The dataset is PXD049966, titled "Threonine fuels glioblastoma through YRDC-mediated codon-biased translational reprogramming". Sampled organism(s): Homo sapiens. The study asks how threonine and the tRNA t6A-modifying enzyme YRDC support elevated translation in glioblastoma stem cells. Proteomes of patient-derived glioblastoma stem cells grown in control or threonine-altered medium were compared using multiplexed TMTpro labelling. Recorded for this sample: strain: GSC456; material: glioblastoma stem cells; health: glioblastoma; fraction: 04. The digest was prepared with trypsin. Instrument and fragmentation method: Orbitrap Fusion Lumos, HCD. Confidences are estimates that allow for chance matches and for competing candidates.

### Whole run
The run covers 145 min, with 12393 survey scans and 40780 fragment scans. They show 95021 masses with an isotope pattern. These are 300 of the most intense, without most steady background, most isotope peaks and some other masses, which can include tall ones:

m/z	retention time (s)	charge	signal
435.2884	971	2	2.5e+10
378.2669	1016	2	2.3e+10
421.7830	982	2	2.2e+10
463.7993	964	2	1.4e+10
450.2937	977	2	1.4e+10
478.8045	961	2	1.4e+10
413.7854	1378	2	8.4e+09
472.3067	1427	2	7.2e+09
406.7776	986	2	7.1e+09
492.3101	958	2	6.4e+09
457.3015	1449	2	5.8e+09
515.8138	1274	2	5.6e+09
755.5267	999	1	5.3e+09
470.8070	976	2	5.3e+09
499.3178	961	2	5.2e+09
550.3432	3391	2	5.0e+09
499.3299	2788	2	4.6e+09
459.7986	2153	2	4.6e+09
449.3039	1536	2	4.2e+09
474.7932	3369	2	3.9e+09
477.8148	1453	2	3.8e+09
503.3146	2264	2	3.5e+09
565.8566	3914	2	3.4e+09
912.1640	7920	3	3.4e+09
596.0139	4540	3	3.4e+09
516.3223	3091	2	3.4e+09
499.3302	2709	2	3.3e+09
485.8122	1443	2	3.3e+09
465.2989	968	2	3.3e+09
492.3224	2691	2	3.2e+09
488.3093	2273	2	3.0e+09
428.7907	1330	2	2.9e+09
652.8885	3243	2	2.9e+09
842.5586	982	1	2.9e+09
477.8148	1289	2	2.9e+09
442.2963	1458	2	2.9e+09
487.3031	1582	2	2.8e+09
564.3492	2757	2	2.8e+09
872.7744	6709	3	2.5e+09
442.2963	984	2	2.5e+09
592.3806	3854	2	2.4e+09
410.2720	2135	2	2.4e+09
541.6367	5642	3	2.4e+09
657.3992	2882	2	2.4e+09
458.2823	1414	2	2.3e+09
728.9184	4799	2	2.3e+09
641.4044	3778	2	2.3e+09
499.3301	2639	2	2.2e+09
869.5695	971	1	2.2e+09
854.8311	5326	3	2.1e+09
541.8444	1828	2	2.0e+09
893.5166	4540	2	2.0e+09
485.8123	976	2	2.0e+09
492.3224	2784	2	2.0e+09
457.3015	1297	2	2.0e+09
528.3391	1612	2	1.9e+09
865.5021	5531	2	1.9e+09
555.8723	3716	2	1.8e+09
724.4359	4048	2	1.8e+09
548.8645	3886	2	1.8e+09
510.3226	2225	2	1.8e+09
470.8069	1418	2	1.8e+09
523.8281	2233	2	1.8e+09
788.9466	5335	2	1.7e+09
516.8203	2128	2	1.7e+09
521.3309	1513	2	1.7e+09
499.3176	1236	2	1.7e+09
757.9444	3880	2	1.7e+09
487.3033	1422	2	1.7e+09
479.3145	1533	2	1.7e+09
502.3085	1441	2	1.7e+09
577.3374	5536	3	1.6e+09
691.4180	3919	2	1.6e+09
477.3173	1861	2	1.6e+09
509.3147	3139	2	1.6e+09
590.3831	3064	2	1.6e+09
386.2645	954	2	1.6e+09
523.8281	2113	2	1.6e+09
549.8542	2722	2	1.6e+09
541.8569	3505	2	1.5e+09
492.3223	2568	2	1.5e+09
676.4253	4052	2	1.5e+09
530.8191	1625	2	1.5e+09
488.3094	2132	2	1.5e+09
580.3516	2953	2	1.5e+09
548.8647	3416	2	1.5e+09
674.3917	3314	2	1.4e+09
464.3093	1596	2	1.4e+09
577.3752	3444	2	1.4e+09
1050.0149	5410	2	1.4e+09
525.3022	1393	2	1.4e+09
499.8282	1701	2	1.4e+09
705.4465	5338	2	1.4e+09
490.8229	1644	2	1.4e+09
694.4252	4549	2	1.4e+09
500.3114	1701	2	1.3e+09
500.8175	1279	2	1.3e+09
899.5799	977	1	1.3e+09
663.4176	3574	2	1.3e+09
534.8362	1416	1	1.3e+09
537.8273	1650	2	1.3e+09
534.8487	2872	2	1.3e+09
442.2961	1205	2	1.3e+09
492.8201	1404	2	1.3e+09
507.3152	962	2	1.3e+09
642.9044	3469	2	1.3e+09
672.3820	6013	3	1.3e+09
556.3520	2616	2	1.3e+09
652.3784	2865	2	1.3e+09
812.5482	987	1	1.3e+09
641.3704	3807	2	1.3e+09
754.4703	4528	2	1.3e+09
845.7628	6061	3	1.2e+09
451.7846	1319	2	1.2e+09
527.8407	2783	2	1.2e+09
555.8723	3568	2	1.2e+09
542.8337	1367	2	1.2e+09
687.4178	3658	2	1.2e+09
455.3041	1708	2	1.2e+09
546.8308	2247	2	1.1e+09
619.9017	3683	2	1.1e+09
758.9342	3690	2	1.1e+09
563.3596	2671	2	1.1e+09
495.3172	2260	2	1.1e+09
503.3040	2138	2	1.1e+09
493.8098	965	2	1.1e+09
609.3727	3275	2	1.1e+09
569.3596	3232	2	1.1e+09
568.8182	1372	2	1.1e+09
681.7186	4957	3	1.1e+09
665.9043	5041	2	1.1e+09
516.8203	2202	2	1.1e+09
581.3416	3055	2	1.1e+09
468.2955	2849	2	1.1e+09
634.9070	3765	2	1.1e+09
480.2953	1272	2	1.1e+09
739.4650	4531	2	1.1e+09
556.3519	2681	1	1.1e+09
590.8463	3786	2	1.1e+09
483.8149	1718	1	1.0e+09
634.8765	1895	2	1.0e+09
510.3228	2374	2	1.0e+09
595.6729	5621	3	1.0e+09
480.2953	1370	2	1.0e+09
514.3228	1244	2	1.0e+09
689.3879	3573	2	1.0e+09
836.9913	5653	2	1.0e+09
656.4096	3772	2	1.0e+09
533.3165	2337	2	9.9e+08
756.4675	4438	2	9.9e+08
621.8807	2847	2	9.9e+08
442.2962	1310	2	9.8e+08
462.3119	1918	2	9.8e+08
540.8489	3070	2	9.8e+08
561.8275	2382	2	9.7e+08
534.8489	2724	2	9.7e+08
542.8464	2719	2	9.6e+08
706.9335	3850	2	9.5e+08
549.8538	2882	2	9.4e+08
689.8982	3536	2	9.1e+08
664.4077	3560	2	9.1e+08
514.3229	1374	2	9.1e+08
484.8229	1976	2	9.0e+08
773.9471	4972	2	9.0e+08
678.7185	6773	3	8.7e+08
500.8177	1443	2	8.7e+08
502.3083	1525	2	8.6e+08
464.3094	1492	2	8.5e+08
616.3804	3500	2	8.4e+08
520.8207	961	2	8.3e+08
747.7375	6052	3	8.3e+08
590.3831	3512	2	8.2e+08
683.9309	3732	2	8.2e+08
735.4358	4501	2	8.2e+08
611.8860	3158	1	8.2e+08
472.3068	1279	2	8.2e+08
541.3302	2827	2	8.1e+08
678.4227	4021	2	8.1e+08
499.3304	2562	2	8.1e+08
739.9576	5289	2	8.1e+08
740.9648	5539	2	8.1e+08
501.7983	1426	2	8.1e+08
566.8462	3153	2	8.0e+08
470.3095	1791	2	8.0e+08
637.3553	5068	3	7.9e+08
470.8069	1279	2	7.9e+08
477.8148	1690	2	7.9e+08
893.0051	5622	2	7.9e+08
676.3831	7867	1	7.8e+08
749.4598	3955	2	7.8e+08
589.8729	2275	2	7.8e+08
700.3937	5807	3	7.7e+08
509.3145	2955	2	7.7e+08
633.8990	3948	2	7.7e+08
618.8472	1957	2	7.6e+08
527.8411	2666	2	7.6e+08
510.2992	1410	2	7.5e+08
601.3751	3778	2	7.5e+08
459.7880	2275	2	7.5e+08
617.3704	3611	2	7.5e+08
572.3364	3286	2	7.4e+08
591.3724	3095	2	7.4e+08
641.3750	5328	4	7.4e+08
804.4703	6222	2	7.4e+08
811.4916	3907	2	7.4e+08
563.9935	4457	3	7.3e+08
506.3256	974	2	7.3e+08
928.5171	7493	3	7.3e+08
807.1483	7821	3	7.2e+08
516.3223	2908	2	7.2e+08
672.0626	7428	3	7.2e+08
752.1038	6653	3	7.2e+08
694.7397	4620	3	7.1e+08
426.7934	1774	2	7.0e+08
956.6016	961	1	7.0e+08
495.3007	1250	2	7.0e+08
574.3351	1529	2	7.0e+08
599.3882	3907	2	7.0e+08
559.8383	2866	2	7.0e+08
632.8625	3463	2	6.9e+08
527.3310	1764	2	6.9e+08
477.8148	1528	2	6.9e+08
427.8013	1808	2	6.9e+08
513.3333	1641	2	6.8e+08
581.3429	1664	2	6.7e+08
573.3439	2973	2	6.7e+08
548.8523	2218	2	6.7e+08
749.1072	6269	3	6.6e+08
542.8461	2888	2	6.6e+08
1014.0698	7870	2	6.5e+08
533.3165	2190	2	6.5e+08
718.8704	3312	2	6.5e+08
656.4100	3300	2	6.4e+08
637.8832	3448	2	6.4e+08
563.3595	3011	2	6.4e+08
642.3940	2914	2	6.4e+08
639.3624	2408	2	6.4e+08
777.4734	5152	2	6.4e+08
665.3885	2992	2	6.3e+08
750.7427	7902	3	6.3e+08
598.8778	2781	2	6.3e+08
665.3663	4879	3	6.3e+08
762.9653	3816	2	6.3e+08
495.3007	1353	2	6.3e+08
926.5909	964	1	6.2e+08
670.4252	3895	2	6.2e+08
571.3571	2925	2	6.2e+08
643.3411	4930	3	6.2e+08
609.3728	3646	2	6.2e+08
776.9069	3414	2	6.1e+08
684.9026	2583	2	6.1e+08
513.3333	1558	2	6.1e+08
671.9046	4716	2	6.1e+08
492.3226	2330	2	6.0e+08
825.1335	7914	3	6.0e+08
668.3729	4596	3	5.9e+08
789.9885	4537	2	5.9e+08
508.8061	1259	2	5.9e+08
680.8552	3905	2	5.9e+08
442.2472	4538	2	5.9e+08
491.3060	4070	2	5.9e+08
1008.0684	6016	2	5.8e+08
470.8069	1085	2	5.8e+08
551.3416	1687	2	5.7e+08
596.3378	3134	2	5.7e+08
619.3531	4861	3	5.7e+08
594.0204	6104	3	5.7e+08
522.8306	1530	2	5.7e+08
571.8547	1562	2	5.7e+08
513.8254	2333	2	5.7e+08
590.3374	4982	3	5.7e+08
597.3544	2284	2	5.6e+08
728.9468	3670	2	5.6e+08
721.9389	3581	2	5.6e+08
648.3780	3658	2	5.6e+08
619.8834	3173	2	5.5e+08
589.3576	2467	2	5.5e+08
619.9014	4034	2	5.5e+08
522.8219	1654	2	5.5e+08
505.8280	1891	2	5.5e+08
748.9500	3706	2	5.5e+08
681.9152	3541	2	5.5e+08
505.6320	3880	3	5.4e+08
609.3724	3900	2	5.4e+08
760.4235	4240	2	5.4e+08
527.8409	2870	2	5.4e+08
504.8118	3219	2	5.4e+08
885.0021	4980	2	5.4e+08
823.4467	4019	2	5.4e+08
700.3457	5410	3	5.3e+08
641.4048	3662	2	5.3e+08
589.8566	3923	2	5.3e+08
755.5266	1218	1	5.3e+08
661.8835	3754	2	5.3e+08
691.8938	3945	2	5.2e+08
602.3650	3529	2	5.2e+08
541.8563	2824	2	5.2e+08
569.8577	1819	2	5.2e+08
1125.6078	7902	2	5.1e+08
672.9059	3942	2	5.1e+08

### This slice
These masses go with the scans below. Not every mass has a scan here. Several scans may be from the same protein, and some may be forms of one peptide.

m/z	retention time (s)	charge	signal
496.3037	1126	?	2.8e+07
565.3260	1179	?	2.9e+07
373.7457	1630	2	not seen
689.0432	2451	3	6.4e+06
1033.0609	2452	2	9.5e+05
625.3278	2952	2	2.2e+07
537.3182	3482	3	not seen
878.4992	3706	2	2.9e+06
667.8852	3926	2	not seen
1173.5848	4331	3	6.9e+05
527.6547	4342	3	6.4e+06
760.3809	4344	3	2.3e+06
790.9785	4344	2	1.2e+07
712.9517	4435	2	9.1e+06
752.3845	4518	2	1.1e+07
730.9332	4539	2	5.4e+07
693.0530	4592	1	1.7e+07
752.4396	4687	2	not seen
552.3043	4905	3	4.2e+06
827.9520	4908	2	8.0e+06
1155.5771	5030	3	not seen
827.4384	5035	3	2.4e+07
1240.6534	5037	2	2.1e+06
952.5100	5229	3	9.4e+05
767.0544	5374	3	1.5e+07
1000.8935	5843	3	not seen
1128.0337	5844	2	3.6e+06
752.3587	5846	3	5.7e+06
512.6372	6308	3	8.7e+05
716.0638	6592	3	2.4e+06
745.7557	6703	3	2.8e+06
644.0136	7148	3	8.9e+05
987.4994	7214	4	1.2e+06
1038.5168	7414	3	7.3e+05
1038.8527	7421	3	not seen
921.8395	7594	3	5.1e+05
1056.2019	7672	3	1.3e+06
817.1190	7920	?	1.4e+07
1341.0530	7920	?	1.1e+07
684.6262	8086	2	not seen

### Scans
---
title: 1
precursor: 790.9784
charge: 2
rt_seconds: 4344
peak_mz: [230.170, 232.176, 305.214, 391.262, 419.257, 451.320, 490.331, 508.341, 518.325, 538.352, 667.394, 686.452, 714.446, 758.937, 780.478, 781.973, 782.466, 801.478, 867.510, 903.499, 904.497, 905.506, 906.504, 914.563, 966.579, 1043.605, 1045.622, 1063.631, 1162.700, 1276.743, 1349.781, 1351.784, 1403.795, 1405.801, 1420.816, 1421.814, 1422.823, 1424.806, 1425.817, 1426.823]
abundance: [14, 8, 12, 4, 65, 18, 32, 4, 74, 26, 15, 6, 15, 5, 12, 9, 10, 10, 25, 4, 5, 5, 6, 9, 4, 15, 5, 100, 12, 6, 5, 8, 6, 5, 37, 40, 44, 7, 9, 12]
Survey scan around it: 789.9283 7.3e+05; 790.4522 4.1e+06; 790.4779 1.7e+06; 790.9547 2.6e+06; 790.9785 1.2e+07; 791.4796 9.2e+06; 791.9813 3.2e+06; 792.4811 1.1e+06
Assigned peaks:
* 451.320 = y1
* 538.352 = y2
* 667.394 = y3
* 780.478 = y4
* 867.510 = y5
* 966.579 = y6
* 1063.631 = y7
* 1162.700 = y8
* 419.257 = b1
* 518.325 = b2
* 714.446 = b4
* 801.478 = b5
* 914.563 = b6
* 1043.605 = b7
* 1045.622 = y7-H2O
* 391.262 = a1
* 490.331 = a2
* 686.452 = a4
* 781.973 = prec-H2O^2+
* 782.466 = prec-NH3^2+
* 305.214 = intact tag
Candidate: (tmtpro)-NVPVSLESK(tmtpro)
P(correct): 0.99

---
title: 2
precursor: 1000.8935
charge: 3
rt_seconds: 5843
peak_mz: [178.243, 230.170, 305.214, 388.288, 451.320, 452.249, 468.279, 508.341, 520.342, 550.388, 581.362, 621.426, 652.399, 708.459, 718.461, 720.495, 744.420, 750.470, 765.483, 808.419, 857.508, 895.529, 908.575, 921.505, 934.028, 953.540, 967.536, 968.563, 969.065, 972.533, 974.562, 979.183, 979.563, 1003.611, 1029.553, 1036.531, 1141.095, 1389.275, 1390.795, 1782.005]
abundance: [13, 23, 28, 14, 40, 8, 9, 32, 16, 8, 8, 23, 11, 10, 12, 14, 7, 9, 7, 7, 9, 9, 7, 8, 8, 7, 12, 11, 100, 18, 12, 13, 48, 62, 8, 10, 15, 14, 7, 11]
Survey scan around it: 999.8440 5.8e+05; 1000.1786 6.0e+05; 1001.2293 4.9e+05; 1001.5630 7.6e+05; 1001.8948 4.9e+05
Assigned peaks:
* 451.320 = y1
* 508.341 = y2
* 621.426 = y3
* 720.495 = y4
* 1003.611 = y7
* 718.461 = y8^2+
* 452.249 = b1
* 808.419 = b4
* 921.505 = b5
* 1036.531 = b6
* 1141.095 = b14^2+
* 974.562 = y12-NH3^2+
* 744.420 = b4-CH4SO
* 857.508 = b5-CH4SO
* 972.533 = b6-CH4SO
* 979.563 = prec-CH4SO^3+
* 305.214 = intact tag
Candidate: (tmtpro)-M(ox)ENIIDQC(cam)LQK(tmtpro)PADVIGK(tmtpro)
P(correct): 0.99

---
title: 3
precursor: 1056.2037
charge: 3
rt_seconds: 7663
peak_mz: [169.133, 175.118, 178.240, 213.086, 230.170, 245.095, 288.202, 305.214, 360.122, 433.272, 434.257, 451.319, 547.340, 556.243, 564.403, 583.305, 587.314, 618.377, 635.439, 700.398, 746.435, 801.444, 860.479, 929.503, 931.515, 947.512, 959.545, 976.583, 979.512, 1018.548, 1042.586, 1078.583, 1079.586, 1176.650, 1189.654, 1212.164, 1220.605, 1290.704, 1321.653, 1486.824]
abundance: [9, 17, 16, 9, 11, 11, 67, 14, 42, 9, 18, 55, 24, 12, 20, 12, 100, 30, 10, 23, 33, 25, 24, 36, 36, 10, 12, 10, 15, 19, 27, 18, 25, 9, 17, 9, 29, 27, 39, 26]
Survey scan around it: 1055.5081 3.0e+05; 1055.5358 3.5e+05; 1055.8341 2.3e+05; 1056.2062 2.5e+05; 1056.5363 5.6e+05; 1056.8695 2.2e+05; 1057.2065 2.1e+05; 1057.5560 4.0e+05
Assigned peaks:
* 175.118 = y1
* 288.202 = y2
* 587.314 = y5
* 700.398 = y6
* 801.444 = y7
* 929.503 = y8
* 1042.586 = y9
* 1189.654 = y10
* 1290.704 = y11
* 1486.824 = y13
* 434.257 = b1
* 547.340 = b2
* 618.377 = b3
* 746.435 = b4
* 860.479 = b5
* 931.515 = b6
* 1018.548 = b7
* 1220.605 = b9
* 1321.653 = b10
* 213.086 = internal DP
* 245.095 = internal PM(ox)
* 360.122 = internal PM(ox)D
* 556.243 = internal PM(ox)DPV
* 305.214 = intact tag
Candidate: (tmtpro)-ELAQNASSDTPM(ox)DPVTFIQTLPSDLR
P(correct): 0.99

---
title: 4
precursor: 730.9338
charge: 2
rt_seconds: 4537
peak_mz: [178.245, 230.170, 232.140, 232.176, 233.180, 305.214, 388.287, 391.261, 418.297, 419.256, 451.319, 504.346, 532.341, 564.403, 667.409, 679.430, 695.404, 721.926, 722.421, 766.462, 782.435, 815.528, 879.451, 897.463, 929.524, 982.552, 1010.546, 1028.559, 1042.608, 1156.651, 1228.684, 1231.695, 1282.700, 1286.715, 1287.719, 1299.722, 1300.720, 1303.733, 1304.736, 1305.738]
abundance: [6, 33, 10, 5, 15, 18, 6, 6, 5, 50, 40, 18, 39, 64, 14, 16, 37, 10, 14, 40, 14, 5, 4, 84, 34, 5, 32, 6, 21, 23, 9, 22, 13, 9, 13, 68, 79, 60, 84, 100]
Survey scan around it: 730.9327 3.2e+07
Assigned peaks:
* 451.319 = y1
* 564.403 = y2
* 679.430 = y3
* 766.462 = y4
* 929.524 = y5
* 1042.608 = y6
* 419.256 = b1
* 532.341 = b2
* 695.404 = b3
* 782.435 = b4
* 897.463 = b5
* 1010.546 = b6
* 879.451 = b5-H2O
* 391.261 = a1
* 504.346 = a2
* 667.409 = a3
* 982.552 = a6
* 721.926 = prec-H2O^2+
* 722.421 = prec-NH3^2+
* 305.214 = intact tag
Candidate: (tmtpro)-NLYSDLK(tmtpro)
P(correct): 0.99

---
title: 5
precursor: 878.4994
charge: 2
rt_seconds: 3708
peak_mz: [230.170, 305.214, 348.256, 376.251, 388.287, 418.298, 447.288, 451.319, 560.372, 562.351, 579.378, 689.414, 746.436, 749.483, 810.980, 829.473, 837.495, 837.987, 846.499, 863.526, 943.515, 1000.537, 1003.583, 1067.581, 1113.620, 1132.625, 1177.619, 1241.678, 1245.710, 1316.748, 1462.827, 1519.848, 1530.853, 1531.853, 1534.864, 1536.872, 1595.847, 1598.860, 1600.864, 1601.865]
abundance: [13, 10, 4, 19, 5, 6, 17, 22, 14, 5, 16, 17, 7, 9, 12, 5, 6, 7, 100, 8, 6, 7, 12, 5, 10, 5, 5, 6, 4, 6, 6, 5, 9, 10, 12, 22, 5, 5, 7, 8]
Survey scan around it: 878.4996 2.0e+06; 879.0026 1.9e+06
Assigned peaks:
* 451.319 = y1
* 579.378 = y2
* 749.483 = y4
* 863.526 = y5
* 1067.581 = y7
* 376.251 = b1
* 447.288 = b2
* 560.372 = b3
* 689.414 = b4
* 746.436 = b5
* 1177.619 = b9
* 562.351 = y2-NH3
* 846.499 = y5-NH3
* 1003.583 = y7-CH4SO
* 1132.625 = y8-CH4SO
* 1245.710 = y9-CH4SO
* 1316.748 = y10-CH4SO
* 829.473 = b6-CH4SO
* 943.515 = b7-CH4SO
* 1000.537 = b8-CH4SO
* 1113.620 = b9-CH4SO
* 1241.678 = b10-CH4SO
* 348.256 = a1
* 305.214 = intact tag
Candidate: (tmtpro)-AALEGM(ox)NGIQK(tmtpro)
P(correct): 0.99

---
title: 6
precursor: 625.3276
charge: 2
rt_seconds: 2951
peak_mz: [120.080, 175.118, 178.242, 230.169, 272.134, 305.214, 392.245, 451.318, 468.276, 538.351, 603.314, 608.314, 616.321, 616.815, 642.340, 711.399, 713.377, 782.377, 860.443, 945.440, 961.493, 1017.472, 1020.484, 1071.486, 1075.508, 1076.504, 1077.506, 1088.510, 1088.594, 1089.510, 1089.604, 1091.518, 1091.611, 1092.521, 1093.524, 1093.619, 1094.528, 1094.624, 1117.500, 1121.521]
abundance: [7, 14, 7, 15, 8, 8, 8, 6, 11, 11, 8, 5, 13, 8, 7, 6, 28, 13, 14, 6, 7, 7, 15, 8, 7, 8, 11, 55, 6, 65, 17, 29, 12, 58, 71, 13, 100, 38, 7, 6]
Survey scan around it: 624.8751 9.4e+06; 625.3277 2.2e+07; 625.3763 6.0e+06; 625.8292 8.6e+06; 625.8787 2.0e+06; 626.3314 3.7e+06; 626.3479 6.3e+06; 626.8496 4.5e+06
Assigned peaks:
* 175.118 = y1
* 608.314 = y5
* 782.377 = y7
* 468.276 = b1
* 642.340 = b3
* 713.377 = b4
* 860.443 = b5
* 961.493 = b6
* 272.134 = y2-NH3
* 616.321 = prec-H2O^2+
* 616.815 = prec-NH3^2+
* 120.080 = imm F
* 305.214 = intact tag
Candidate: (tmtpro)-YSSAFTNR
P(correct): 0.99

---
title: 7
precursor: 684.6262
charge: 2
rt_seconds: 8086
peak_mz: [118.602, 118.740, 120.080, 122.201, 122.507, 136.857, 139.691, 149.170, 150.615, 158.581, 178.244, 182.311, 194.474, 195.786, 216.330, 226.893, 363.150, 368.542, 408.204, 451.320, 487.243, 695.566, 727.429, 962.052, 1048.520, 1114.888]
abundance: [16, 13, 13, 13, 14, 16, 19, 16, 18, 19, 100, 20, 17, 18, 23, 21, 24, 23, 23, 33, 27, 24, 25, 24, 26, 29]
Assigned peaks: none made
Candidate: not identified

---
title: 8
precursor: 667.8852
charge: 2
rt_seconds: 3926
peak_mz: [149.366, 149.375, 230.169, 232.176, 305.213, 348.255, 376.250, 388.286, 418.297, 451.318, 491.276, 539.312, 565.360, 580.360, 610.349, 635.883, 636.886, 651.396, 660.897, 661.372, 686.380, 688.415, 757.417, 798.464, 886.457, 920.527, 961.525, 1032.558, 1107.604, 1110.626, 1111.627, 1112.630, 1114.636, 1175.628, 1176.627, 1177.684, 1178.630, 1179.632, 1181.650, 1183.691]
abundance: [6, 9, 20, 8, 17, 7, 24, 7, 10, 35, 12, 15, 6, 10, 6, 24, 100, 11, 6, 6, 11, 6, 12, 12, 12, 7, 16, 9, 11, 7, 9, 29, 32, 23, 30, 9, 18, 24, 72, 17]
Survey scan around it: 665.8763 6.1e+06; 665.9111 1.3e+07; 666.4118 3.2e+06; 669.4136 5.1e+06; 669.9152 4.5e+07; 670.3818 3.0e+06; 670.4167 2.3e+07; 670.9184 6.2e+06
Assigned peaks: none made
Candidate: no confident match

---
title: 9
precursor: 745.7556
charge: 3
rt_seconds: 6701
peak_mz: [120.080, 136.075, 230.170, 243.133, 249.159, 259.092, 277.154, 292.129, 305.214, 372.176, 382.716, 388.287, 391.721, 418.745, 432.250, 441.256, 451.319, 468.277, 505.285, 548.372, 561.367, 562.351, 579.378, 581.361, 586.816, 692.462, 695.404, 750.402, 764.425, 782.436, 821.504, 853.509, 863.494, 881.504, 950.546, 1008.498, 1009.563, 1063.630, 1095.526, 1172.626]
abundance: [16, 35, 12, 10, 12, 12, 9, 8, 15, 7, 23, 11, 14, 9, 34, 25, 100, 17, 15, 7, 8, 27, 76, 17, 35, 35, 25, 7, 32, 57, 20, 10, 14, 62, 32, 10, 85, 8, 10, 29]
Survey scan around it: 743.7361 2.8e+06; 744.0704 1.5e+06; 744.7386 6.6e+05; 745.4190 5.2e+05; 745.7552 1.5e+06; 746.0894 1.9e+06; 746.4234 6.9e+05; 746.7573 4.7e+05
Assigned peaks:
* 451.319 = y1
* 579.378 = y2
* 692.462 = y3
* 821.504 = y4
* 950.546 = y5
* 1063.630 = y6
* 468.277 = b1
* 581.361 = b2
* 695.404 = b3
* 782.436 = b4
* 881.504 = b5
* 1009.563 = b6
* 1172.626 = b7
* 561.367 = y2-H2O
* 562.351 = y2-NH3
* 764.425 = b4-H2O
* 863.494 = b5-H2O
* 853.509 = a5
* 243.133 = internal IE
* 249.159 = internal YI-CO
* 259.092 = internal EE
* 277.154 = internal YI
* 292.129 = internal QY
* 372.176 = internal IEE
* 136.075 = imm Y
* 305.214 = intact tag
Candidate: (tmtpro)-YLNSVQYIEELQK(tmtpro)
P(correct): 0.99

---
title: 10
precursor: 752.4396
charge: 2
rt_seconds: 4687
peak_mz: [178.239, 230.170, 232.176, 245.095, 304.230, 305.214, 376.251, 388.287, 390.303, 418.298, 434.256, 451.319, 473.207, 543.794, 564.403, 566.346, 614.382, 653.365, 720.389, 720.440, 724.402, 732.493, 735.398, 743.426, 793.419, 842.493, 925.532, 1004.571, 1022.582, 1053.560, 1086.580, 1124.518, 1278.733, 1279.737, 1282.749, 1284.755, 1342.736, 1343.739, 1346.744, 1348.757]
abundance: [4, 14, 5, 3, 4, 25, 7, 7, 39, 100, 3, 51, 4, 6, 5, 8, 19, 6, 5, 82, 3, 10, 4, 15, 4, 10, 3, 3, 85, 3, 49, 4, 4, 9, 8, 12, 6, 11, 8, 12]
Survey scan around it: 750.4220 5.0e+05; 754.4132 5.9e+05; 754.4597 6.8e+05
Assigned peaks:
* 451.319 = y1
* 614.382 = y2
* 743.426 = y3
* 842.493 = y4
* 1086.580 = y6
* 543.794 = y6^2+
* 418.298 = b1
* 1053.560 = b6
* 925.532 = y5-CH4SO
* 1022.582 = y6-CH4SO
* 390.303 = a1
* 720.440 = prec-CH4SO^2+
* 245.095 = internal PM(ox)
* 473.207 = internal PM(ox)VE
* 305.214 = intact tag
Candidate: (tmtpro)-IPM(ox)VEYK(tmtpro)
P(correct): 0.99

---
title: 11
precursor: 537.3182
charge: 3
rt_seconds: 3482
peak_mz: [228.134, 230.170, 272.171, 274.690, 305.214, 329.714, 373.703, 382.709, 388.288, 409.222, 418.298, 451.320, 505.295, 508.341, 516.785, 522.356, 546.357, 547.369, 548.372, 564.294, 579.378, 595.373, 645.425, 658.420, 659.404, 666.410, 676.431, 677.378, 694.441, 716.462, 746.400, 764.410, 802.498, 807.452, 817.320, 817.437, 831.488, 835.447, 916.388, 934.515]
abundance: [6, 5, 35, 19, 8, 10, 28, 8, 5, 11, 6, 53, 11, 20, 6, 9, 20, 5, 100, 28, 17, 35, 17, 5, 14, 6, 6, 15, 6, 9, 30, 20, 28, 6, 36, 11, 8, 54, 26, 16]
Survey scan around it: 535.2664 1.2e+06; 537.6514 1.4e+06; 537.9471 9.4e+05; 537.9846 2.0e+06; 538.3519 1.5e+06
Assigned peaks:
* 451.320 = y1
* 548.372 = y2
* 274.690 = y2^2+
* 676.431 = y3
* 564.294 = b3
* 677.378 = b4
* 764.410 = b5
* 835.447 = b6
* 934.515 = b7
* 658.420 = y3-H2O
* 659.404 = y3-NH3
* 746.400 = b5-H2O
* 817.437 = b6-H2O
* 807.452 = a6
* 228.134 = internal VQ
* 305.214 = intact tag
Candidate: (tmtpro)-SGDISAVQPK(tmtpro)
P(correct): 0.99

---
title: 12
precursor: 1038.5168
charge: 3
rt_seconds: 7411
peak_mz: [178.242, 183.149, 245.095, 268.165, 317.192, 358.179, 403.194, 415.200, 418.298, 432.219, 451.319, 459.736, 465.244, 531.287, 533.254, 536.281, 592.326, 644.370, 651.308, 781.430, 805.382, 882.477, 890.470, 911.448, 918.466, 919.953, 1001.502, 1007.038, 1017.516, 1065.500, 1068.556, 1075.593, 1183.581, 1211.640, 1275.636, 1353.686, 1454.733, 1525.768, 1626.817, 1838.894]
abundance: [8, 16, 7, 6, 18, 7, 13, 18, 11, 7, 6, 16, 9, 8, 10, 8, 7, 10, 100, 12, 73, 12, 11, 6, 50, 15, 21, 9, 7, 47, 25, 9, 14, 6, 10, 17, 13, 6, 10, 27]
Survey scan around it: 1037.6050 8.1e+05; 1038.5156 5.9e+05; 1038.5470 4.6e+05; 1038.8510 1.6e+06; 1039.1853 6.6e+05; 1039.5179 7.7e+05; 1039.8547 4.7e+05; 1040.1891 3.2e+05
Assigned peaks:
* 317.192 = y3
* 432.219 = y4
* 531.287 = y5
* 644.370 = y6
* 781.430 = y7
* 882.477 = y8
* 1068.556 = y9
* 1183.581 = y10
* 1353.686 = y12
* 1454.733 = y13
* 1525.768 = y14
* 1626.817 = y15
* 1838.894 = y17
* 919.953 = y17^2+
* 465.244 = b1
* 536.281 = b2
* 651.308 = b3
* 805.382 = b5
* 918.466 = b6
* 1065.500 = b7
* 1275.636 = b9
* 911.448 = y17-NH3^2+
* 1001.502 = b7-CH4SO
* 1211.640 = b9-CH4SO
* 890.470 = a6
* 245.095 = internal M(ox)P
* 268.165 = internal PGL
* 358.179 = internal LM(ox)P
* 415.200 = internal LDW
Candidate: (tmtpro)-C(cam)ADPGLM(ox)PLPDTATGLDWTHLVDAAR
P(correct): 0.99

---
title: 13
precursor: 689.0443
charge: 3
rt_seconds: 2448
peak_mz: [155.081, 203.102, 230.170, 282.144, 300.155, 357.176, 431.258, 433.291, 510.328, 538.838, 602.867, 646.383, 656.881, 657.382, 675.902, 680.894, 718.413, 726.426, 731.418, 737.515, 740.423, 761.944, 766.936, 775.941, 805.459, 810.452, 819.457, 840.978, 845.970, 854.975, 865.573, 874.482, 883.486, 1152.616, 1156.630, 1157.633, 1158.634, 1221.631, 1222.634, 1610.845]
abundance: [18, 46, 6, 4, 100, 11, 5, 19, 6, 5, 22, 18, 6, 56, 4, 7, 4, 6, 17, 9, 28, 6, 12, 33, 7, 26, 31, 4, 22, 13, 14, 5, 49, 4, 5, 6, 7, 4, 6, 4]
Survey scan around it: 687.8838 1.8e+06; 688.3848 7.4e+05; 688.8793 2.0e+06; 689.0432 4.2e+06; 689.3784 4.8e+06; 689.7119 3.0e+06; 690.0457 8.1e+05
Assigned peaks:
* 203.102 = y2
* 300.155 = y3
* 357.176 = y4
* 737.515 = b1
* 865.573 = b2
* 433.291 = b2^2+
* 510.328 = b4^2+
* 538.838 = b5^2+
* 602.867 = b6^2+
* 646.383 = b7^2+
* 740.423 = b9^2+
* 775.941 = b10^2+
* 819.457 = b11^2+
* 854.975 = b12^2+
* 883.486 = b13^2+
* 282.144 = y3-H2O
* 680.894 = b8-H2O^2+
* 731.418 = b9-H2O^2+
* 766.936 = b10-H2O^2+
* 810.452 = b11-H2O^2+
* 845.970 = b12-H2O^2+
* 874.482 = b13-H2O^2+
* 155.081 = internal PG
Candidate: (tmtpro)-K(tmtpro)QPGGQSSTASAGPPS
P(correct): 0.99

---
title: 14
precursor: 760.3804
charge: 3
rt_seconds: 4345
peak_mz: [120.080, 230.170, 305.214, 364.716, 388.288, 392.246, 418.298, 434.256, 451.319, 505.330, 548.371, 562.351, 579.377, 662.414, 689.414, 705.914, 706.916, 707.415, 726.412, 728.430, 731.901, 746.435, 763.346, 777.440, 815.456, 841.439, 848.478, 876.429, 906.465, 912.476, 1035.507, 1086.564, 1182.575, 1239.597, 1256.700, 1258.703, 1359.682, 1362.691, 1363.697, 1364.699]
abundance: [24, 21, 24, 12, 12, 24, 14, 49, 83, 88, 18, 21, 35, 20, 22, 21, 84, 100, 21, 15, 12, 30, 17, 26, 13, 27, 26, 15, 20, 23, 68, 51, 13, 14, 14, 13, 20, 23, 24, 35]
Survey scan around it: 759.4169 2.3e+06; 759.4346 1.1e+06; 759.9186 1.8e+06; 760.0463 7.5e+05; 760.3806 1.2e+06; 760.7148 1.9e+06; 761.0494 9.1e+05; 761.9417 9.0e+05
Assigned peaks:
* 451.319 = y1
* 579.377 = y2
* 726.412 = y3
* 841.439 = y4
* 912.476 = y5
* 392.246 = b1
* 505.330 = b2
* 689.414 = b4
* 746.435 = b5
* 906.465 = b6
* 1035.507 = b7
* 1182.575 = b8
* 1239.597 = b9
* 562.351 = y2-NH3
* 662.414 = y3-CH4SO
* 777.440 = y4-CH4SO
* 848.478 = y5-CH4SO
* 728.430 = b5-H2O
* 120.080 = imm F
* 305.214 = intact tag
Candidate: (tmtpro)-SLPSGC(cam)EFGQADM(ox)QK(tmtpro)
P(correct): 0.99

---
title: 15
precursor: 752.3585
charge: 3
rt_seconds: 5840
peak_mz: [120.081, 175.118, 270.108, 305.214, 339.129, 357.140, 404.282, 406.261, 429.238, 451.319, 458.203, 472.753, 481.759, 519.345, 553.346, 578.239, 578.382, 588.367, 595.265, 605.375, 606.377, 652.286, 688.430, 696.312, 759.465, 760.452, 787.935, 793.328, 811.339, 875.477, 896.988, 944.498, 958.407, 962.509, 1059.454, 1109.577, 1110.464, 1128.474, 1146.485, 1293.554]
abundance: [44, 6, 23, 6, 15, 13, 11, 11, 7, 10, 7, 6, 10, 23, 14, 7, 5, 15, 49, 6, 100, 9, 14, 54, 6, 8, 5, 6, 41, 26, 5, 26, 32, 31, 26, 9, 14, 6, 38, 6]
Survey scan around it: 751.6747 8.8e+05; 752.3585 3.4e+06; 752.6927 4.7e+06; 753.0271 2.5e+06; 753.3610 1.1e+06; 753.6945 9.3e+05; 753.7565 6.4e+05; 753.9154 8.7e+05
Assigned peaks:
* 175.118 = y1
* 595.265 = y4
* 696.312 = y5
* 811.339 = y6
* 958.407 = y7
* 1059.454 = y8
* 1146.485 = y9
* 1293.554 = y10
* 406.261 = b1
* 519.345 = b2
* 606.377 = b3
* 760.452 = b5
* 875.477 = b6
* 962.509 = b7
* 1109.577 = b8
* 578.239 = y4-NH3
* 793.328 = y6-H2O
* 1128.474 = y9-H2O
* 588.367 = b3-H2O
* 944.498 = b7-H2O
* 578.382 = a3
* 270.108 = internal PGD
* 357.140 = internal SPGD
* 120.081 = imm F
* 305.214 = intact tag
Candidate: (tmtpro)-TLSPGDSFSTFDTPYC(cam)R
P(correct): 0.99

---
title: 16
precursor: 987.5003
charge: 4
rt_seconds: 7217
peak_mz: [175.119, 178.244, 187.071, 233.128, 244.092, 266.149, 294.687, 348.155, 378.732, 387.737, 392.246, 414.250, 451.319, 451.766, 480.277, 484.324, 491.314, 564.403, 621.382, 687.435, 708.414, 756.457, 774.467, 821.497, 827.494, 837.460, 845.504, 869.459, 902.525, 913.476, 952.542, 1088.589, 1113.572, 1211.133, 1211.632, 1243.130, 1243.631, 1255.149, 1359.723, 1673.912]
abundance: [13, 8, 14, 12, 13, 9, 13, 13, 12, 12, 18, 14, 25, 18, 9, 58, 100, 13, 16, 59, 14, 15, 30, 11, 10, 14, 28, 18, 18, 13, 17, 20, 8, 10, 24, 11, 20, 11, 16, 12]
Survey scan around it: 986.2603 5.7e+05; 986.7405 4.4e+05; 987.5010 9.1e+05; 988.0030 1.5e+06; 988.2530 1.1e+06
Assigned peaks:
* 175.119 = y1
* 484.324 = y4
* 621.382 = y5
* 708.414 = y6
* 821.497 = y7
* 869.459 = y15^2+
* 1243.130 = y22^2+
* 392.246 = b1
* 491.314 = b2
* 687.435 = b4
* 774.467 = b5
* 845.504 = b6
* 902.525 = b7
* 1088.589 = b9
* 1673.912 = y15-CH4SO
* 837.460 = y15-CH4SO^2+
* 1211.133 = y22-CH4SO^2+
* 756.457 = b5-H2O
* 827.494 = b6-H2O
* 187.071 = internal GE
* 244.092 = internal GGE
* 348.155 = internal SPY
* 1211.632 = y22-CH4SO^2+ isotope
* 1243.631 = y22^2+ isotope
Candidate: (tmtpro)-SVPVSAGGEGETSPYSLEASPLGQLM(ox)NM(ox)LSHPVIR
P(correct): 0.90

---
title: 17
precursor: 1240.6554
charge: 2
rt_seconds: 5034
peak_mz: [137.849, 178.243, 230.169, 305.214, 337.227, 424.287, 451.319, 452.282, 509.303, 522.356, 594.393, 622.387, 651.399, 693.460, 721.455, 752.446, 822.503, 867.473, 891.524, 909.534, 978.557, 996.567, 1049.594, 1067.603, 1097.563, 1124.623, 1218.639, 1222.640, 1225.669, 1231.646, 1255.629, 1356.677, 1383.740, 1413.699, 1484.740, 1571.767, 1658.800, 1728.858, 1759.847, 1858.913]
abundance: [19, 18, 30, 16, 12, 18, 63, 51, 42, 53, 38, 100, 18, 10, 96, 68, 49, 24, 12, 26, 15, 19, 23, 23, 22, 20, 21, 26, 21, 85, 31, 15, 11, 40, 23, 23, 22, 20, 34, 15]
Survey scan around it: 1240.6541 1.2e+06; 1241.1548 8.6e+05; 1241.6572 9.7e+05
Assigned peaks:
* 451.319 = y1
* 522.356 = y2
* 651.399 = y3
* 752.446 = y4
* 867.473 = y5
* 1097.563 = y7
* 1255.629 = y9
* 1356.677 = y10
* 1413.699 = y11
* 1484.740 = y12
* 1571.767 = y13
* 1658.800 = y14
* 1759.847 = y15
* 1858.913 = y16
* 452.282 = b1
* 509.303 = b2
* 622.387 = b3
* 721.455 = b4
* 822.503 = b5
* 909.534 = b6
* 996.567 = b7
* 1067.603 = b8
* 1124.623 = b9
* 1225.669 = b10
* 1383.740 = b12
* 1728.858 = b15
* 891.524 = b6-H2O
* 978.557 = b7-H2O
* 1049.594 = b8-H2O
* 424.287 = a1
* 594.393 = a3
* 693.460 = a4
* 1231.646 = prec-H2O^2+
* 305.214 = intact tag
Candidate: (tmtpro)-FGIVTSSAGTGTTEDTEAK(tmtpro)
P(correct): 0.99

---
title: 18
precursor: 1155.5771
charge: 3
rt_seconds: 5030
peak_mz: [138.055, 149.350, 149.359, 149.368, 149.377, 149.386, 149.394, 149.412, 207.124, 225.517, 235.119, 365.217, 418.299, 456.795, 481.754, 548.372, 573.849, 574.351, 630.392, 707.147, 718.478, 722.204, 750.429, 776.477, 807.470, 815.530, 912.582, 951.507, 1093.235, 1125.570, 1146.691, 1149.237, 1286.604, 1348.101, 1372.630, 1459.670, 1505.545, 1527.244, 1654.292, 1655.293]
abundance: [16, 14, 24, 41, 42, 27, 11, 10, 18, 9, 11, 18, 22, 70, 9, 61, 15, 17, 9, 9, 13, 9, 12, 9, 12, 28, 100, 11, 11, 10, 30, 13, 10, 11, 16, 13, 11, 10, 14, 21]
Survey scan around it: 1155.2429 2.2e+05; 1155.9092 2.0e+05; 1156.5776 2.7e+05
Assigned peaks:
* 548.372 = y2
* 718.478 = y4
* 815.530 = y5
* 912.582 = y6
* 456.795 = y6^2+
* 1146.691 = y8
* 573.849 = y8^2+
* 630.392 = y9^2+
* 807.470 = y13^2+
* 418.299 = b1
* 750.429 = b5
* 951.507 = b7
* 1125.570 = b9
* 1372.630 = b11
* 1459.670 = b12
* 1149.237 = prec-NH3^3+
* 207.124 = internal PH-CO
* 235.119 = internal PH
* 365.217 = internal PPGL
* 574.351 = y8^2+ isotope
Candidate: (tmtpro)-LGSTSSNSSC(cam)SSTEC(cam)PGEAIPHPPGLPK(tmtpro) at M+2
P(correct): 0.90

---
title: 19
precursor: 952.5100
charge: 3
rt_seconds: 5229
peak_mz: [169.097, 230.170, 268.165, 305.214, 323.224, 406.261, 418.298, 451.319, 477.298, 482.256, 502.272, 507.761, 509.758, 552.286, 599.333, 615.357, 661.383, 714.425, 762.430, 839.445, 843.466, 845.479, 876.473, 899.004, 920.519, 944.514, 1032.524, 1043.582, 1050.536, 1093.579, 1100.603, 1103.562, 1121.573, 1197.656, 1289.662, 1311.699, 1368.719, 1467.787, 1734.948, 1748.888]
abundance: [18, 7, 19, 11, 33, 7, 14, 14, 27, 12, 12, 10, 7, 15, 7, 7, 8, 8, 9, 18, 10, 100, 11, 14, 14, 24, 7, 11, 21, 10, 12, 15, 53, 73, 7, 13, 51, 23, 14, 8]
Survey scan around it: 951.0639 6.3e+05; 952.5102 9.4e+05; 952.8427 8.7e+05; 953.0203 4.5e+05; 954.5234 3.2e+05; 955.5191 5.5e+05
Assigned peaks:
* 502.272 = y4
* 615.357 = y5
* 714.425 = y6
* 843.466 = y7
* 944.514 = y8
* 1043.582 = y9
* 1100.603 = y10
* 1197.656 = y11
* 599.333 = y11^2+
* 1311.699 = y12
* 1368.719 = y13
* 1467.787 = y14
* 1734.948 = y17
* 406.261 = b1
* 477.298 = b2
* 661.383 = b4
* 762.430 = b5
* 876.473 = b6
* 1050.536 = b8
* 1121.573 = b9
* 1289.662 = b11
* 1032.524 = b8-H2O
* 1103.562 = b9-H2O
* 1093.579 = a9
* 169.097 = internal AP
* 268.165 = internal PAV
* 305.214 = intact tag
Candidate: (tmtpro)-TAPSTNSSAPAVVGNPGVTEVLAQQR
P(correct): 0.99

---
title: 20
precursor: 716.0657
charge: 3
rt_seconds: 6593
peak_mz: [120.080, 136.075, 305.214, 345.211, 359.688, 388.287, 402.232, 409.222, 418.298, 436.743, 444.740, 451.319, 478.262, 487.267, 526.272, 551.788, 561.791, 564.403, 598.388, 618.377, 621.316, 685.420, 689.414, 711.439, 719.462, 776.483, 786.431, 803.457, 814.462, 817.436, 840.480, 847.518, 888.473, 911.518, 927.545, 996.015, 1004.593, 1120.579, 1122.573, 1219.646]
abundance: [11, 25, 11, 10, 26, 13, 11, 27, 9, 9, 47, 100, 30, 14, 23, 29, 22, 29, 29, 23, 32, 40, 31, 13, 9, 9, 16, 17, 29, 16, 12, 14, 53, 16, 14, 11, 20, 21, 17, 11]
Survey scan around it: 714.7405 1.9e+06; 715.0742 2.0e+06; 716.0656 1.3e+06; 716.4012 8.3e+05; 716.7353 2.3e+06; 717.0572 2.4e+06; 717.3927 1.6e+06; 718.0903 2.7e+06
Assigned peaks:
* 451.319 = y1
* 564.403 = y2
* 711.439 = y3
* 840.480 = y4
* 911.518 = y5
* 621.316 = b3
* 817.436 = b5
* 888.473 = b6
* 1122.573 = b8
* 776.483 = y4-CH4SO
* 847.518 = y5-CH4SO
* 136.075 = imm Y
* 305.214 = intact tag
Candidate: (tmtpro)-SNDPVAYALAEM(ox)LK(tmtpro)
P(correct): 0.90

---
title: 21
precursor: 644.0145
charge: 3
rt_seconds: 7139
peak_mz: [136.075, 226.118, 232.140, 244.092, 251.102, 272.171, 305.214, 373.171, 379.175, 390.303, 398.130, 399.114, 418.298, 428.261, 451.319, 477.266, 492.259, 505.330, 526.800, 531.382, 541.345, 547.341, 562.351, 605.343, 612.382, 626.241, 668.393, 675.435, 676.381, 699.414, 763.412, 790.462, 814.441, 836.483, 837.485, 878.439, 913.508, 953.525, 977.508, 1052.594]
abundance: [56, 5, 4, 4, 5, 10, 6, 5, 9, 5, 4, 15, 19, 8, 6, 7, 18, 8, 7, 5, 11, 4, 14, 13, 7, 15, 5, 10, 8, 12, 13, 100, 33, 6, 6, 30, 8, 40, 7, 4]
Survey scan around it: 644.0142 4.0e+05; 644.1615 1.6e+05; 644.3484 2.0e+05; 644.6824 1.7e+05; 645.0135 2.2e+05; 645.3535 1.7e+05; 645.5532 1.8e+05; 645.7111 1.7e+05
Assigned peaks:
* 232.140 = y2
* 379.175 = y3
* 492.259 = y4
* 605.343 = y5
* 676.381 = y6
* 763.412 = y7
* 878.439 = y8
* 977.508 = y9
* 418.298 = b1
* 505.330 = b2
* 562.351 = b3
* 675.435 = b4
* 790.462 = b5
* 953.525 = b6
* 1052.594 = b7
* 428.261 = y4-CH4SO
* 541.345 = y5-CH4SO
* 612.382 = y6-CH4SO
* 699.414 = y7-CH4SO
* 814.441 = y8-CH4SO
* 913.508 = y9-CH4SO
* 390.303 = a1
* 373.171 = internal SGLD
* 136.075 = imm Y
* 305.214 = intact tag
Candidate: (tmtpro)-ISGLDYVDSALLM(ox)GR
P(correct): 0.99

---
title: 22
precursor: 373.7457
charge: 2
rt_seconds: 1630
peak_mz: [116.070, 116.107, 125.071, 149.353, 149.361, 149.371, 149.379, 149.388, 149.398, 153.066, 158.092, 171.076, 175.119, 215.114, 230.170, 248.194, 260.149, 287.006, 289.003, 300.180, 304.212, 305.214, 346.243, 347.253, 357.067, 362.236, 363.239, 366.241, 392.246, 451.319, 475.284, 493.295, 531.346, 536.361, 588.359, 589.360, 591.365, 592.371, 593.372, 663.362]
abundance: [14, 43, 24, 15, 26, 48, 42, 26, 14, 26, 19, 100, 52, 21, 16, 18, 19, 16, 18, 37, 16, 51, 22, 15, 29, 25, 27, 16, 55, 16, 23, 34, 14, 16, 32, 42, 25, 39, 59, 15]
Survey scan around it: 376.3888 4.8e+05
Assigned peaks: none made
Candidate: none found

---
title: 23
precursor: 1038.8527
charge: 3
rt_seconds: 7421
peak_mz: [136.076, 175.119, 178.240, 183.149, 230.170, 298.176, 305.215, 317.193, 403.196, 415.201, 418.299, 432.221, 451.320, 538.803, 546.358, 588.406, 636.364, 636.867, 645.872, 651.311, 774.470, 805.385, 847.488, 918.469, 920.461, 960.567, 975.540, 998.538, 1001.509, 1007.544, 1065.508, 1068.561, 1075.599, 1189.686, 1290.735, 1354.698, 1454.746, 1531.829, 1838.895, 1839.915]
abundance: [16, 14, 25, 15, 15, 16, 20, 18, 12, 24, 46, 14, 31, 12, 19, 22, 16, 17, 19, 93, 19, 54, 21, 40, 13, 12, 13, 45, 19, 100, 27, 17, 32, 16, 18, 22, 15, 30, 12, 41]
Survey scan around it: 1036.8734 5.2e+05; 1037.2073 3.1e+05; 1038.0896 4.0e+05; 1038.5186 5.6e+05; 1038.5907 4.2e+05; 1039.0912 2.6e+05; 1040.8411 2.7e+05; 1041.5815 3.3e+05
Assigned peaks:
* 175.119 = y1
* 317.193 = y3
* 432.221 = y4
* 1068.561 = y9
* 1454.746 = y13
* 1838.895 = y17
* 651.311 = b3
* 805.385 = b5
* 918.469 = b6
* 1065.508 = b7
* 1001.509 = b7-CH4SO
* 1354.698 = b10-H2O
* 415.201 = internal LDW
* 305.215 = intact tag
Candidate: (tmtpro)-C(cam)ADPGLM(ox)PLPDTATGLDWTHLVDAAR at M+1
P(correct): 0.90

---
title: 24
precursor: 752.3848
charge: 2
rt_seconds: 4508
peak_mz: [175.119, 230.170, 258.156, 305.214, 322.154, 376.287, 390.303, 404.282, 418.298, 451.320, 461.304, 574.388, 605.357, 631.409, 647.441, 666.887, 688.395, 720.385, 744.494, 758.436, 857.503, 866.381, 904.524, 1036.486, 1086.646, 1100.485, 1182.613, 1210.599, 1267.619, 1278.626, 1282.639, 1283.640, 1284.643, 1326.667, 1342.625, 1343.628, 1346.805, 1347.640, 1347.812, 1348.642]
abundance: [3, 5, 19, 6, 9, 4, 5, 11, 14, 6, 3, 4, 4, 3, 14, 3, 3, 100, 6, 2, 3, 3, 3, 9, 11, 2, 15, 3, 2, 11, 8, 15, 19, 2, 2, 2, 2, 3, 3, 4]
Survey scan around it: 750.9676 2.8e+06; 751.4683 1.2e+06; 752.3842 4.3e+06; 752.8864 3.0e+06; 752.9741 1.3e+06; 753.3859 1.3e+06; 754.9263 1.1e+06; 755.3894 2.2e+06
Assigned peaks:
* 175.119 = y1
* 322.154 = y2
* 1100.485 = y9
* 404.282 = b1
* 461.304 = b2
* 574.388 = b3
* 631.409 = b4
* 744.494 = b5
* 904.524 = b6
* 1182.613 = b8
* 258.156 = y2-CH4SO
* 866.381 = y7-CH4SO
* 1036.486 = y9-CH4SO
* 376.287 = a1
* 720.385 = prec-CH4SO^2+
* 305.214 = intact tag
Candidate: (tmtpro)-VGLGIC(cam)YDM(ox)R
P(correct): 0.99

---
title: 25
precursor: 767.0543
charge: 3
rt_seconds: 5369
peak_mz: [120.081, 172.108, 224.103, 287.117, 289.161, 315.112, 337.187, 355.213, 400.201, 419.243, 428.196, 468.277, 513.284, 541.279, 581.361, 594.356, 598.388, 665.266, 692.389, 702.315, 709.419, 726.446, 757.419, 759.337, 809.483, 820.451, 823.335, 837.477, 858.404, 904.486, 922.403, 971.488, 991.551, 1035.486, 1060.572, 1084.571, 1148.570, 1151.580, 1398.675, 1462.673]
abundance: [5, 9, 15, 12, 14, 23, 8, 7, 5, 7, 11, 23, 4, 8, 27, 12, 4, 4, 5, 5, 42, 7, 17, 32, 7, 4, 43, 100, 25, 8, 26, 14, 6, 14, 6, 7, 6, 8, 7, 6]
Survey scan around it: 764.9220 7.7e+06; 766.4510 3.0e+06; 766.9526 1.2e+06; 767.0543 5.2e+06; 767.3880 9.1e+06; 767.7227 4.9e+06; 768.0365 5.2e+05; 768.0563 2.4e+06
Assigned peaks:
* 289.161 = y2
* 665.266 = y5
* 823.335 = y7
* 922.403 = y8
* 1035.486 = y9
* 1148.570 = y10
* 1462.673 = y13
* 468.277 = b1
* 581.361 = b2
* 709.419 = b3
* 837.477 = b4
* 991.551 = b6
* 1151.580 = b7
* 702.315 = y6-CH4SO
* 759.337 = y7-CH4SO
* 858.404 = y8-CH4SO
* 971.488 = y9-CH4SO
* 1084.571 = y10-CH4SO
* 1398.675 = y13-CH4SO
* 692.389 = b3-NH3
* 820.451 = b4-NH3
* 809.483 = a4
* 315.112 = internal PGC(cam)
* 428.196 = internal PGC(cam)L
* 541.279 = internal PGC(cam)LL
Candidate: (tmtpro)-YLQQPGC(cam)LLVGTNM(ox)DNR
P(correct): 0.99

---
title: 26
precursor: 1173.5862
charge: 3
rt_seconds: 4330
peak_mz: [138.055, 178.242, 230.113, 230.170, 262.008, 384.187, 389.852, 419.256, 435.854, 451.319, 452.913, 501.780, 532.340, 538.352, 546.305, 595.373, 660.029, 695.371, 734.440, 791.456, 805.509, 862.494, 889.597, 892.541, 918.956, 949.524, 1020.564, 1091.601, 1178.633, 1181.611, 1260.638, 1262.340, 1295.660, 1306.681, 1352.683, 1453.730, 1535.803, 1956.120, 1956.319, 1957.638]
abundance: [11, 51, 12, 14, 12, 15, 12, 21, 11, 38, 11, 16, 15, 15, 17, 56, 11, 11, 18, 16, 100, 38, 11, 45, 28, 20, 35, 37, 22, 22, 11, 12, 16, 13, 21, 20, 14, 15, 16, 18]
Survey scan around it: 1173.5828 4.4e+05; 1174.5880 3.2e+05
Assigned peaks:
* 451.319 = y1
* 538.352 = y2
* 595.373 = y3
* 805.509 = y5
* 892.541 = y6
* 1181.611 = y8
* 1295.660 = y9
* 1352.683 = y10
* 1453.730 = y11
* 918.956 = y15^2+
* 419.256 = b1
* 532.340 = b2
* 734.440 = b4
* 791.456 = b5
* 862.494 = b6
* 949.524 = b7
* 1020.564 = b8
* 1091.601 = b9
* 1178.633 = b10
* 1306.681 = b11
* 1535.803 = b13
* 230.113 = internal QT
* 384.187 = internal PTGQ
Candidate: (tmtpro)-NITTGASAASQTQM(ox)PTGQTGNC(cam)ESPLGSK(tmtpro)
P(correct): 0.99

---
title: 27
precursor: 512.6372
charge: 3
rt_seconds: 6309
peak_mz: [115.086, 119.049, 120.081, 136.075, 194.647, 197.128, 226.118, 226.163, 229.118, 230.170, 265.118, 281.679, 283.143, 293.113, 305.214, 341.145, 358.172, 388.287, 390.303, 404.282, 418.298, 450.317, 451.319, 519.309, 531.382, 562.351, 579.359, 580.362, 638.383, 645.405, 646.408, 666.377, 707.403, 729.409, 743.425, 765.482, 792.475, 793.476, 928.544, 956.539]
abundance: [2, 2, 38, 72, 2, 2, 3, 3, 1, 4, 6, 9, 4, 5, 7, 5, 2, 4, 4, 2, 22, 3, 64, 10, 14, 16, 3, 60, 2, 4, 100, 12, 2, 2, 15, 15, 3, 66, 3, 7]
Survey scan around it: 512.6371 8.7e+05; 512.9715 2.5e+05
Assigned peaks:
* 451.319 = y1
* 226.163 = y1^2+
* 580.362 = y2
* 743.425 = y3
* 418.298 = b1
* 531.382 = b2
* 646.408 = b3
* 793.476 = b4
* 956.539 = b5
* 562.351 = y2-H2O
* 281.679 = y2-H2O^2+
* 390.303 = a1
* 765.482 = a4
* 928.544 = a5
* 229.118 = internal ID
* 265.118 = internal YE-CO
* 293.113 = internal YE
* 120.081 = imm F
* 136.075 = imm Y
* 305.214 = intact tag
Candidate: (tmtpro)-LIDFYEK(tmtpro)
P(correct): 0.60
Next best: (tmtpro)-LLDFYEK(tmtpro), probability 0.35

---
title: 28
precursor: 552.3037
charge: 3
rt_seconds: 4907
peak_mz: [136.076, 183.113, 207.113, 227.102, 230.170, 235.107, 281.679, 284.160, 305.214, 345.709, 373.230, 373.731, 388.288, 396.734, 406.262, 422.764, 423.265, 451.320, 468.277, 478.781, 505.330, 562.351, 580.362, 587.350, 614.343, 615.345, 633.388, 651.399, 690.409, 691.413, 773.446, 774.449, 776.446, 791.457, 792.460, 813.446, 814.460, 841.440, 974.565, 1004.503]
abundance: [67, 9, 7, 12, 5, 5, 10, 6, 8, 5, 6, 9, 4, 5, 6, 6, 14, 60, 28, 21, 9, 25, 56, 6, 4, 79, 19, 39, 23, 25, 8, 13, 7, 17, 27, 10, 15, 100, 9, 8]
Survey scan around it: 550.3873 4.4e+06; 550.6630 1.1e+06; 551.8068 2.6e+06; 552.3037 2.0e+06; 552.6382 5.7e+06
Assigned peaks:
* 451.320 = y1
* 580.362 = y2
* 651.399 = y3
* 814.460 = y4
* 468.277 = b1
* 615.345 = b2
* 841.440 = b4
* 1004.503 = b5
* 562.351 = y2-H2O
* 281.679 = y2-H2O^2+
* 633.388 = y3-H2O
* 587.350 = a2
* 813.446 = a4
* 207.113 = internal YA-CO
* 227.102 = internal PE
* 235.107 = internal YA
* 136.076 = imm Y
* 305.214 = intact tag
Candidate: (tmtpro)-YFPEYAEK(tmtpro)
P(correct): 0.99

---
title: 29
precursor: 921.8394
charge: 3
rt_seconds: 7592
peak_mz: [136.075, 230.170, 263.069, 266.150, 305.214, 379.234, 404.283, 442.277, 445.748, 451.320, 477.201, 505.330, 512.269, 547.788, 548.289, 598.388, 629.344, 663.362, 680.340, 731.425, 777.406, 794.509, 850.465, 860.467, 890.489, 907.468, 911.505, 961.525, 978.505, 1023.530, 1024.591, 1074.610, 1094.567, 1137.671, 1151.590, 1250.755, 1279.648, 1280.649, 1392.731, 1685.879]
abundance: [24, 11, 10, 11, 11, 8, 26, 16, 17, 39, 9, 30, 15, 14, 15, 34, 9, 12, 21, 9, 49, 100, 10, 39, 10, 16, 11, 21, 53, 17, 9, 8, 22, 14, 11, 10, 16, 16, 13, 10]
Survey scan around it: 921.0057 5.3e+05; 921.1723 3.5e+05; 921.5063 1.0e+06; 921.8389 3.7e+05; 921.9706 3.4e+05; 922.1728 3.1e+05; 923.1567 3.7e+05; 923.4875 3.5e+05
Assigned peaks:
* 451.320 = y1
* 598.388 = y2
* 794.509 = y4
* 404.283 = b1
* 505.330 = b2
* 731.425 = b4
* 860.467 = b5
* 1023.530 = b6
* 1094.567 = b7
* 1151.590 = b8
* 1279.648 = b9
* 1392.731 = b10
* 263.069 = internal M(ox)D
* 477.201 = internal TLM(ox)D
* 136.075 = imm Y
* 305.214 = intact tag
* 1280.649 = b9 isotope
Candidate: (tmtpro)-VTPEEYAGQITLM(ox)DVPVFK(tmtpro) at M+2
P(correct): 0.99

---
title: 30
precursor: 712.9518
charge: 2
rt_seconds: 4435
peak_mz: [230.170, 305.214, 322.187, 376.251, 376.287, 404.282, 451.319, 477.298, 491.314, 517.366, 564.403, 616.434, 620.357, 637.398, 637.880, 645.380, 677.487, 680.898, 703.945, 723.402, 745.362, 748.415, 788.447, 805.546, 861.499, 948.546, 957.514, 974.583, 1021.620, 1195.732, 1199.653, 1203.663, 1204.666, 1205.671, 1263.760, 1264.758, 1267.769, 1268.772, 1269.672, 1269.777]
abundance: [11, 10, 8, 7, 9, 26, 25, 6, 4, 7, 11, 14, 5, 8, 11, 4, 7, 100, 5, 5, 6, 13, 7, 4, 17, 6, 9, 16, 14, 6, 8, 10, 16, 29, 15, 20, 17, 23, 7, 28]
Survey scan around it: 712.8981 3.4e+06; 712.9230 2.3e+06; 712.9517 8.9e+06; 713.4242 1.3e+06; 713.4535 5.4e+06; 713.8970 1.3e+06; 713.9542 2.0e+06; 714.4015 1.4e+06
Assigned peaks:
* 451.319 = y1
* 564.403 = y2
* 677.487 = y3
* 805.546 = y4
* 1021.620 = y6
* 404.282 = b1
* 491.314 = b2
* 620.357 = b3
* 748.415 = b4
* 861.499 = b5
* 974.583 = b6
* 376.287 = a1
* 703.945 = prec-H2O^2+
* 305.214 = intact tag
Candidate: (tmtpro)-VSEQLLK(tmtpro)
P(correct): 0.99

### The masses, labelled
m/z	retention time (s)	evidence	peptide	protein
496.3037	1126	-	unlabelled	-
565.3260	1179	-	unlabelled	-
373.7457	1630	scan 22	unlabelled	-
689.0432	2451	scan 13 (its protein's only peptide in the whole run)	(tmtpro)-K(tmtpro)QPGGQSSTASAGPPS	PPDPF (rests on one peptide)
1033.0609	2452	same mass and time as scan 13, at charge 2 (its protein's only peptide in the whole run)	(tmtpro)-K(tmtpro)QPGGQSSTASAGPPS	PPDPF (rests on one peptide)
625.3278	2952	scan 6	(tmtpro)-YSSAFTNR	MAGT1
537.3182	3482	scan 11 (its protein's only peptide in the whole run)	(tmtpro)-SGDISAVQPK(tmtpro)	SEPSECS (rests on one peptide)
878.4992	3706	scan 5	(tmtpro)-AALEGM(ox)NGIQK(tmtpro)	HUWE1
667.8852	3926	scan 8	unlabelled	-
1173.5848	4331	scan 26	(tmtpro)-NITTGASAASQTQM(ox)PTGQTGNC(cam)ESPLGSK(tmtpro)	SIPA1L2
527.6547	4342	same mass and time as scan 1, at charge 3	(tmtpro)-NVPVSLESK(tmtpro)	SARNP
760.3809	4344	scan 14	(tmtpro)-SLPSGC(cam)EFGQADM(ox)QK(tmtpro)	HUWE1
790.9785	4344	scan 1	(tmtpro)-NVPVSLESK(tmtpro)	SARNP
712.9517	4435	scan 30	(tmtpro)-VSEQLLK(tmtpro)	SIPA1L2
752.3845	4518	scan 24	(tmtpro)-VGLGIC(cam)YDM(ox)R	NIT2
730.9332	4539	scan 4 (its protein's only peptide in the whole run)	(tmtpro)-NLYSDLK(tmtpro)	RETSAT (rests on one peptide)
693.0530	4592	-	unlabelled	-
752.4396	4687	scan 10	(tmtpro)-IPM(ox)VEYK(tmtpro)	SIPA1L2
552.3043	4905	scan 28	(tmtpro)-YFPEYAEK(tmtpro)	NIT2
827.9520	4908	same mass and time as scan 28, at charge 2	(tmtpro)-YFPEYAEK(tmtpro)	NIT2
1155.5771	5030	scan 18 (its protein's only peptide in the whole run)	(tmtpro)-LGSTSSNSSC(cam)SSTEC(cam)PGEAIPHPPGLPK(tmtpro) at M+2	PPDPF (rests on one peptide)
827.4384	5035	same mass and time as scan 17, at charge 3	(tmtpro)-FGIVTSSAGTGTTEDTEAK(tmtpro)	SARNP
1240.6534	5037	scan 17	(tmtpro)-FGIVTSSAGTGTTEDTEAK(tmtpro)	SARNP
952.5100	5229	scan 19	(tmtpro)-TAPSTNSSAPAVVGNPGVTEVLAQQR	a variant or close relative of HUWE1
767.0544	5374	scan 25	(tmtpro)-YLQQPGC(cam)LLVGTNM(ox)DNR	PGP
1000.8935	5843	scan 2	(tmtpro)-M(ox)ENIIDQC(cam)LQK(tmtpro)PADVIGK(tmtpro)	ANAPC4
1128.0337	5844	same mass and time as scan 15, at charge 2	(tmtpro)-TLSPGDSFSTFDTPYC(cam)R	NIT2
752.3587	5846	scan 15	(tmtpro)-TLSPGDSFSTFDTPYC(cam)R	NIT2
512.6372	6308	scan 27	(tmtpro)-LIDFYEK(tmtpro) (I or L uncertain)	HUWE1 (or a close relative)
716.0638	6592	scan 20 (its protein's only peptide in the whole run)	(tmtpro)-SNDPVAYALAEM(ox)LK(tmtpro)	TMOD1 (rests on one peptide)
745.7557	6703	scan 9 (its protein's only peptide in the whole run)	(tmtpro)-YLNSVQYIEELQK(tmtpro)	RALGPS2 (rests on one peptide)
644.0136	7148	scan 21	(tmtpro)-ISGLDYVDSALLM(ox)GR	SIPA1L2
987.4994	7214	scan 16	(tmtpro)-SVPVSAGGEGETSPYSLEASPLGQLM(ox)NM(ox)LSHPVIR	HUWE1
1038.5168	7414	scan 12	(tmtpro)-C(cam)ADPGLM(ox)PLPDTATGLDWTHLVDAAR	SIPA1L2
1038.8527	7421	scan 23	(tmtpro)-C(cam)ADPGLM(ox)PLPDTATGLDWTHLVDAAR at M+1	SIPA1L2
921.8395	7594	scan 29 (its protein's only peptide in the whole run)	(tmtpro)-VTPEEYAGQITLM(ox)DVPVFK(tmtpro) at M+2	RALGPS2 (rests on one peptide)
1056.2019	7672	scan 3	(tmtpro)-ELAQNASSDTPM(ox)DPVTFIQTLPSDLR	HUWE1
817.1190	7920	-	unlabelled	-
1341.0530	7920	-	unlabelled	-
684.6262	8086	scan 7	unlabelled	-

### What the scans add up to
- Scans 1 and 17: 2 peptides of SAP domain-containing ribonucleoprotein (SARNP, P82979). These scans cover residues 111-119 and 181-199 of its 210 residues.
- Scans 3, 5, 14, 16, 19 and 27: 6 peptides of E3 ubiquitin-protein ligase HUWE1 (HUWE1, Q7Z6Z7) or of its close relatives.
- Scans 9 and 29: 2 peptides of Ras-specific guanine nucleotide-releasing factor RalGPS2 (RALGPS2, Q86X27). These scans cover residues 48-66 and 259-271 of its 583 residues.
- Scans 10, 12, 21, 23, 26 and 30: 5 peptides of Signal-induced proliferation-associated 1-like protein 2 (SIPA1L2, Q9P2F8). These scans cover residues 258-272, 356-384, 591-597, 1040-1046 and 1559-1584 of its 1722 residues.
- Scans 13 and 18: 2 peptides of Pancreatic progenitor cell differentiation and proliferation factor (PPDPF, Q9H3Y8). These scans cover residues 21-48 and 99-114 of its 114 residues.
- Scans 15, 24 and 28: 3 peptides of Omega-amidase NIT2 (NIT2, Q9NQR4). These scans cover residues 53-60 and 131-157 of its 276 residues.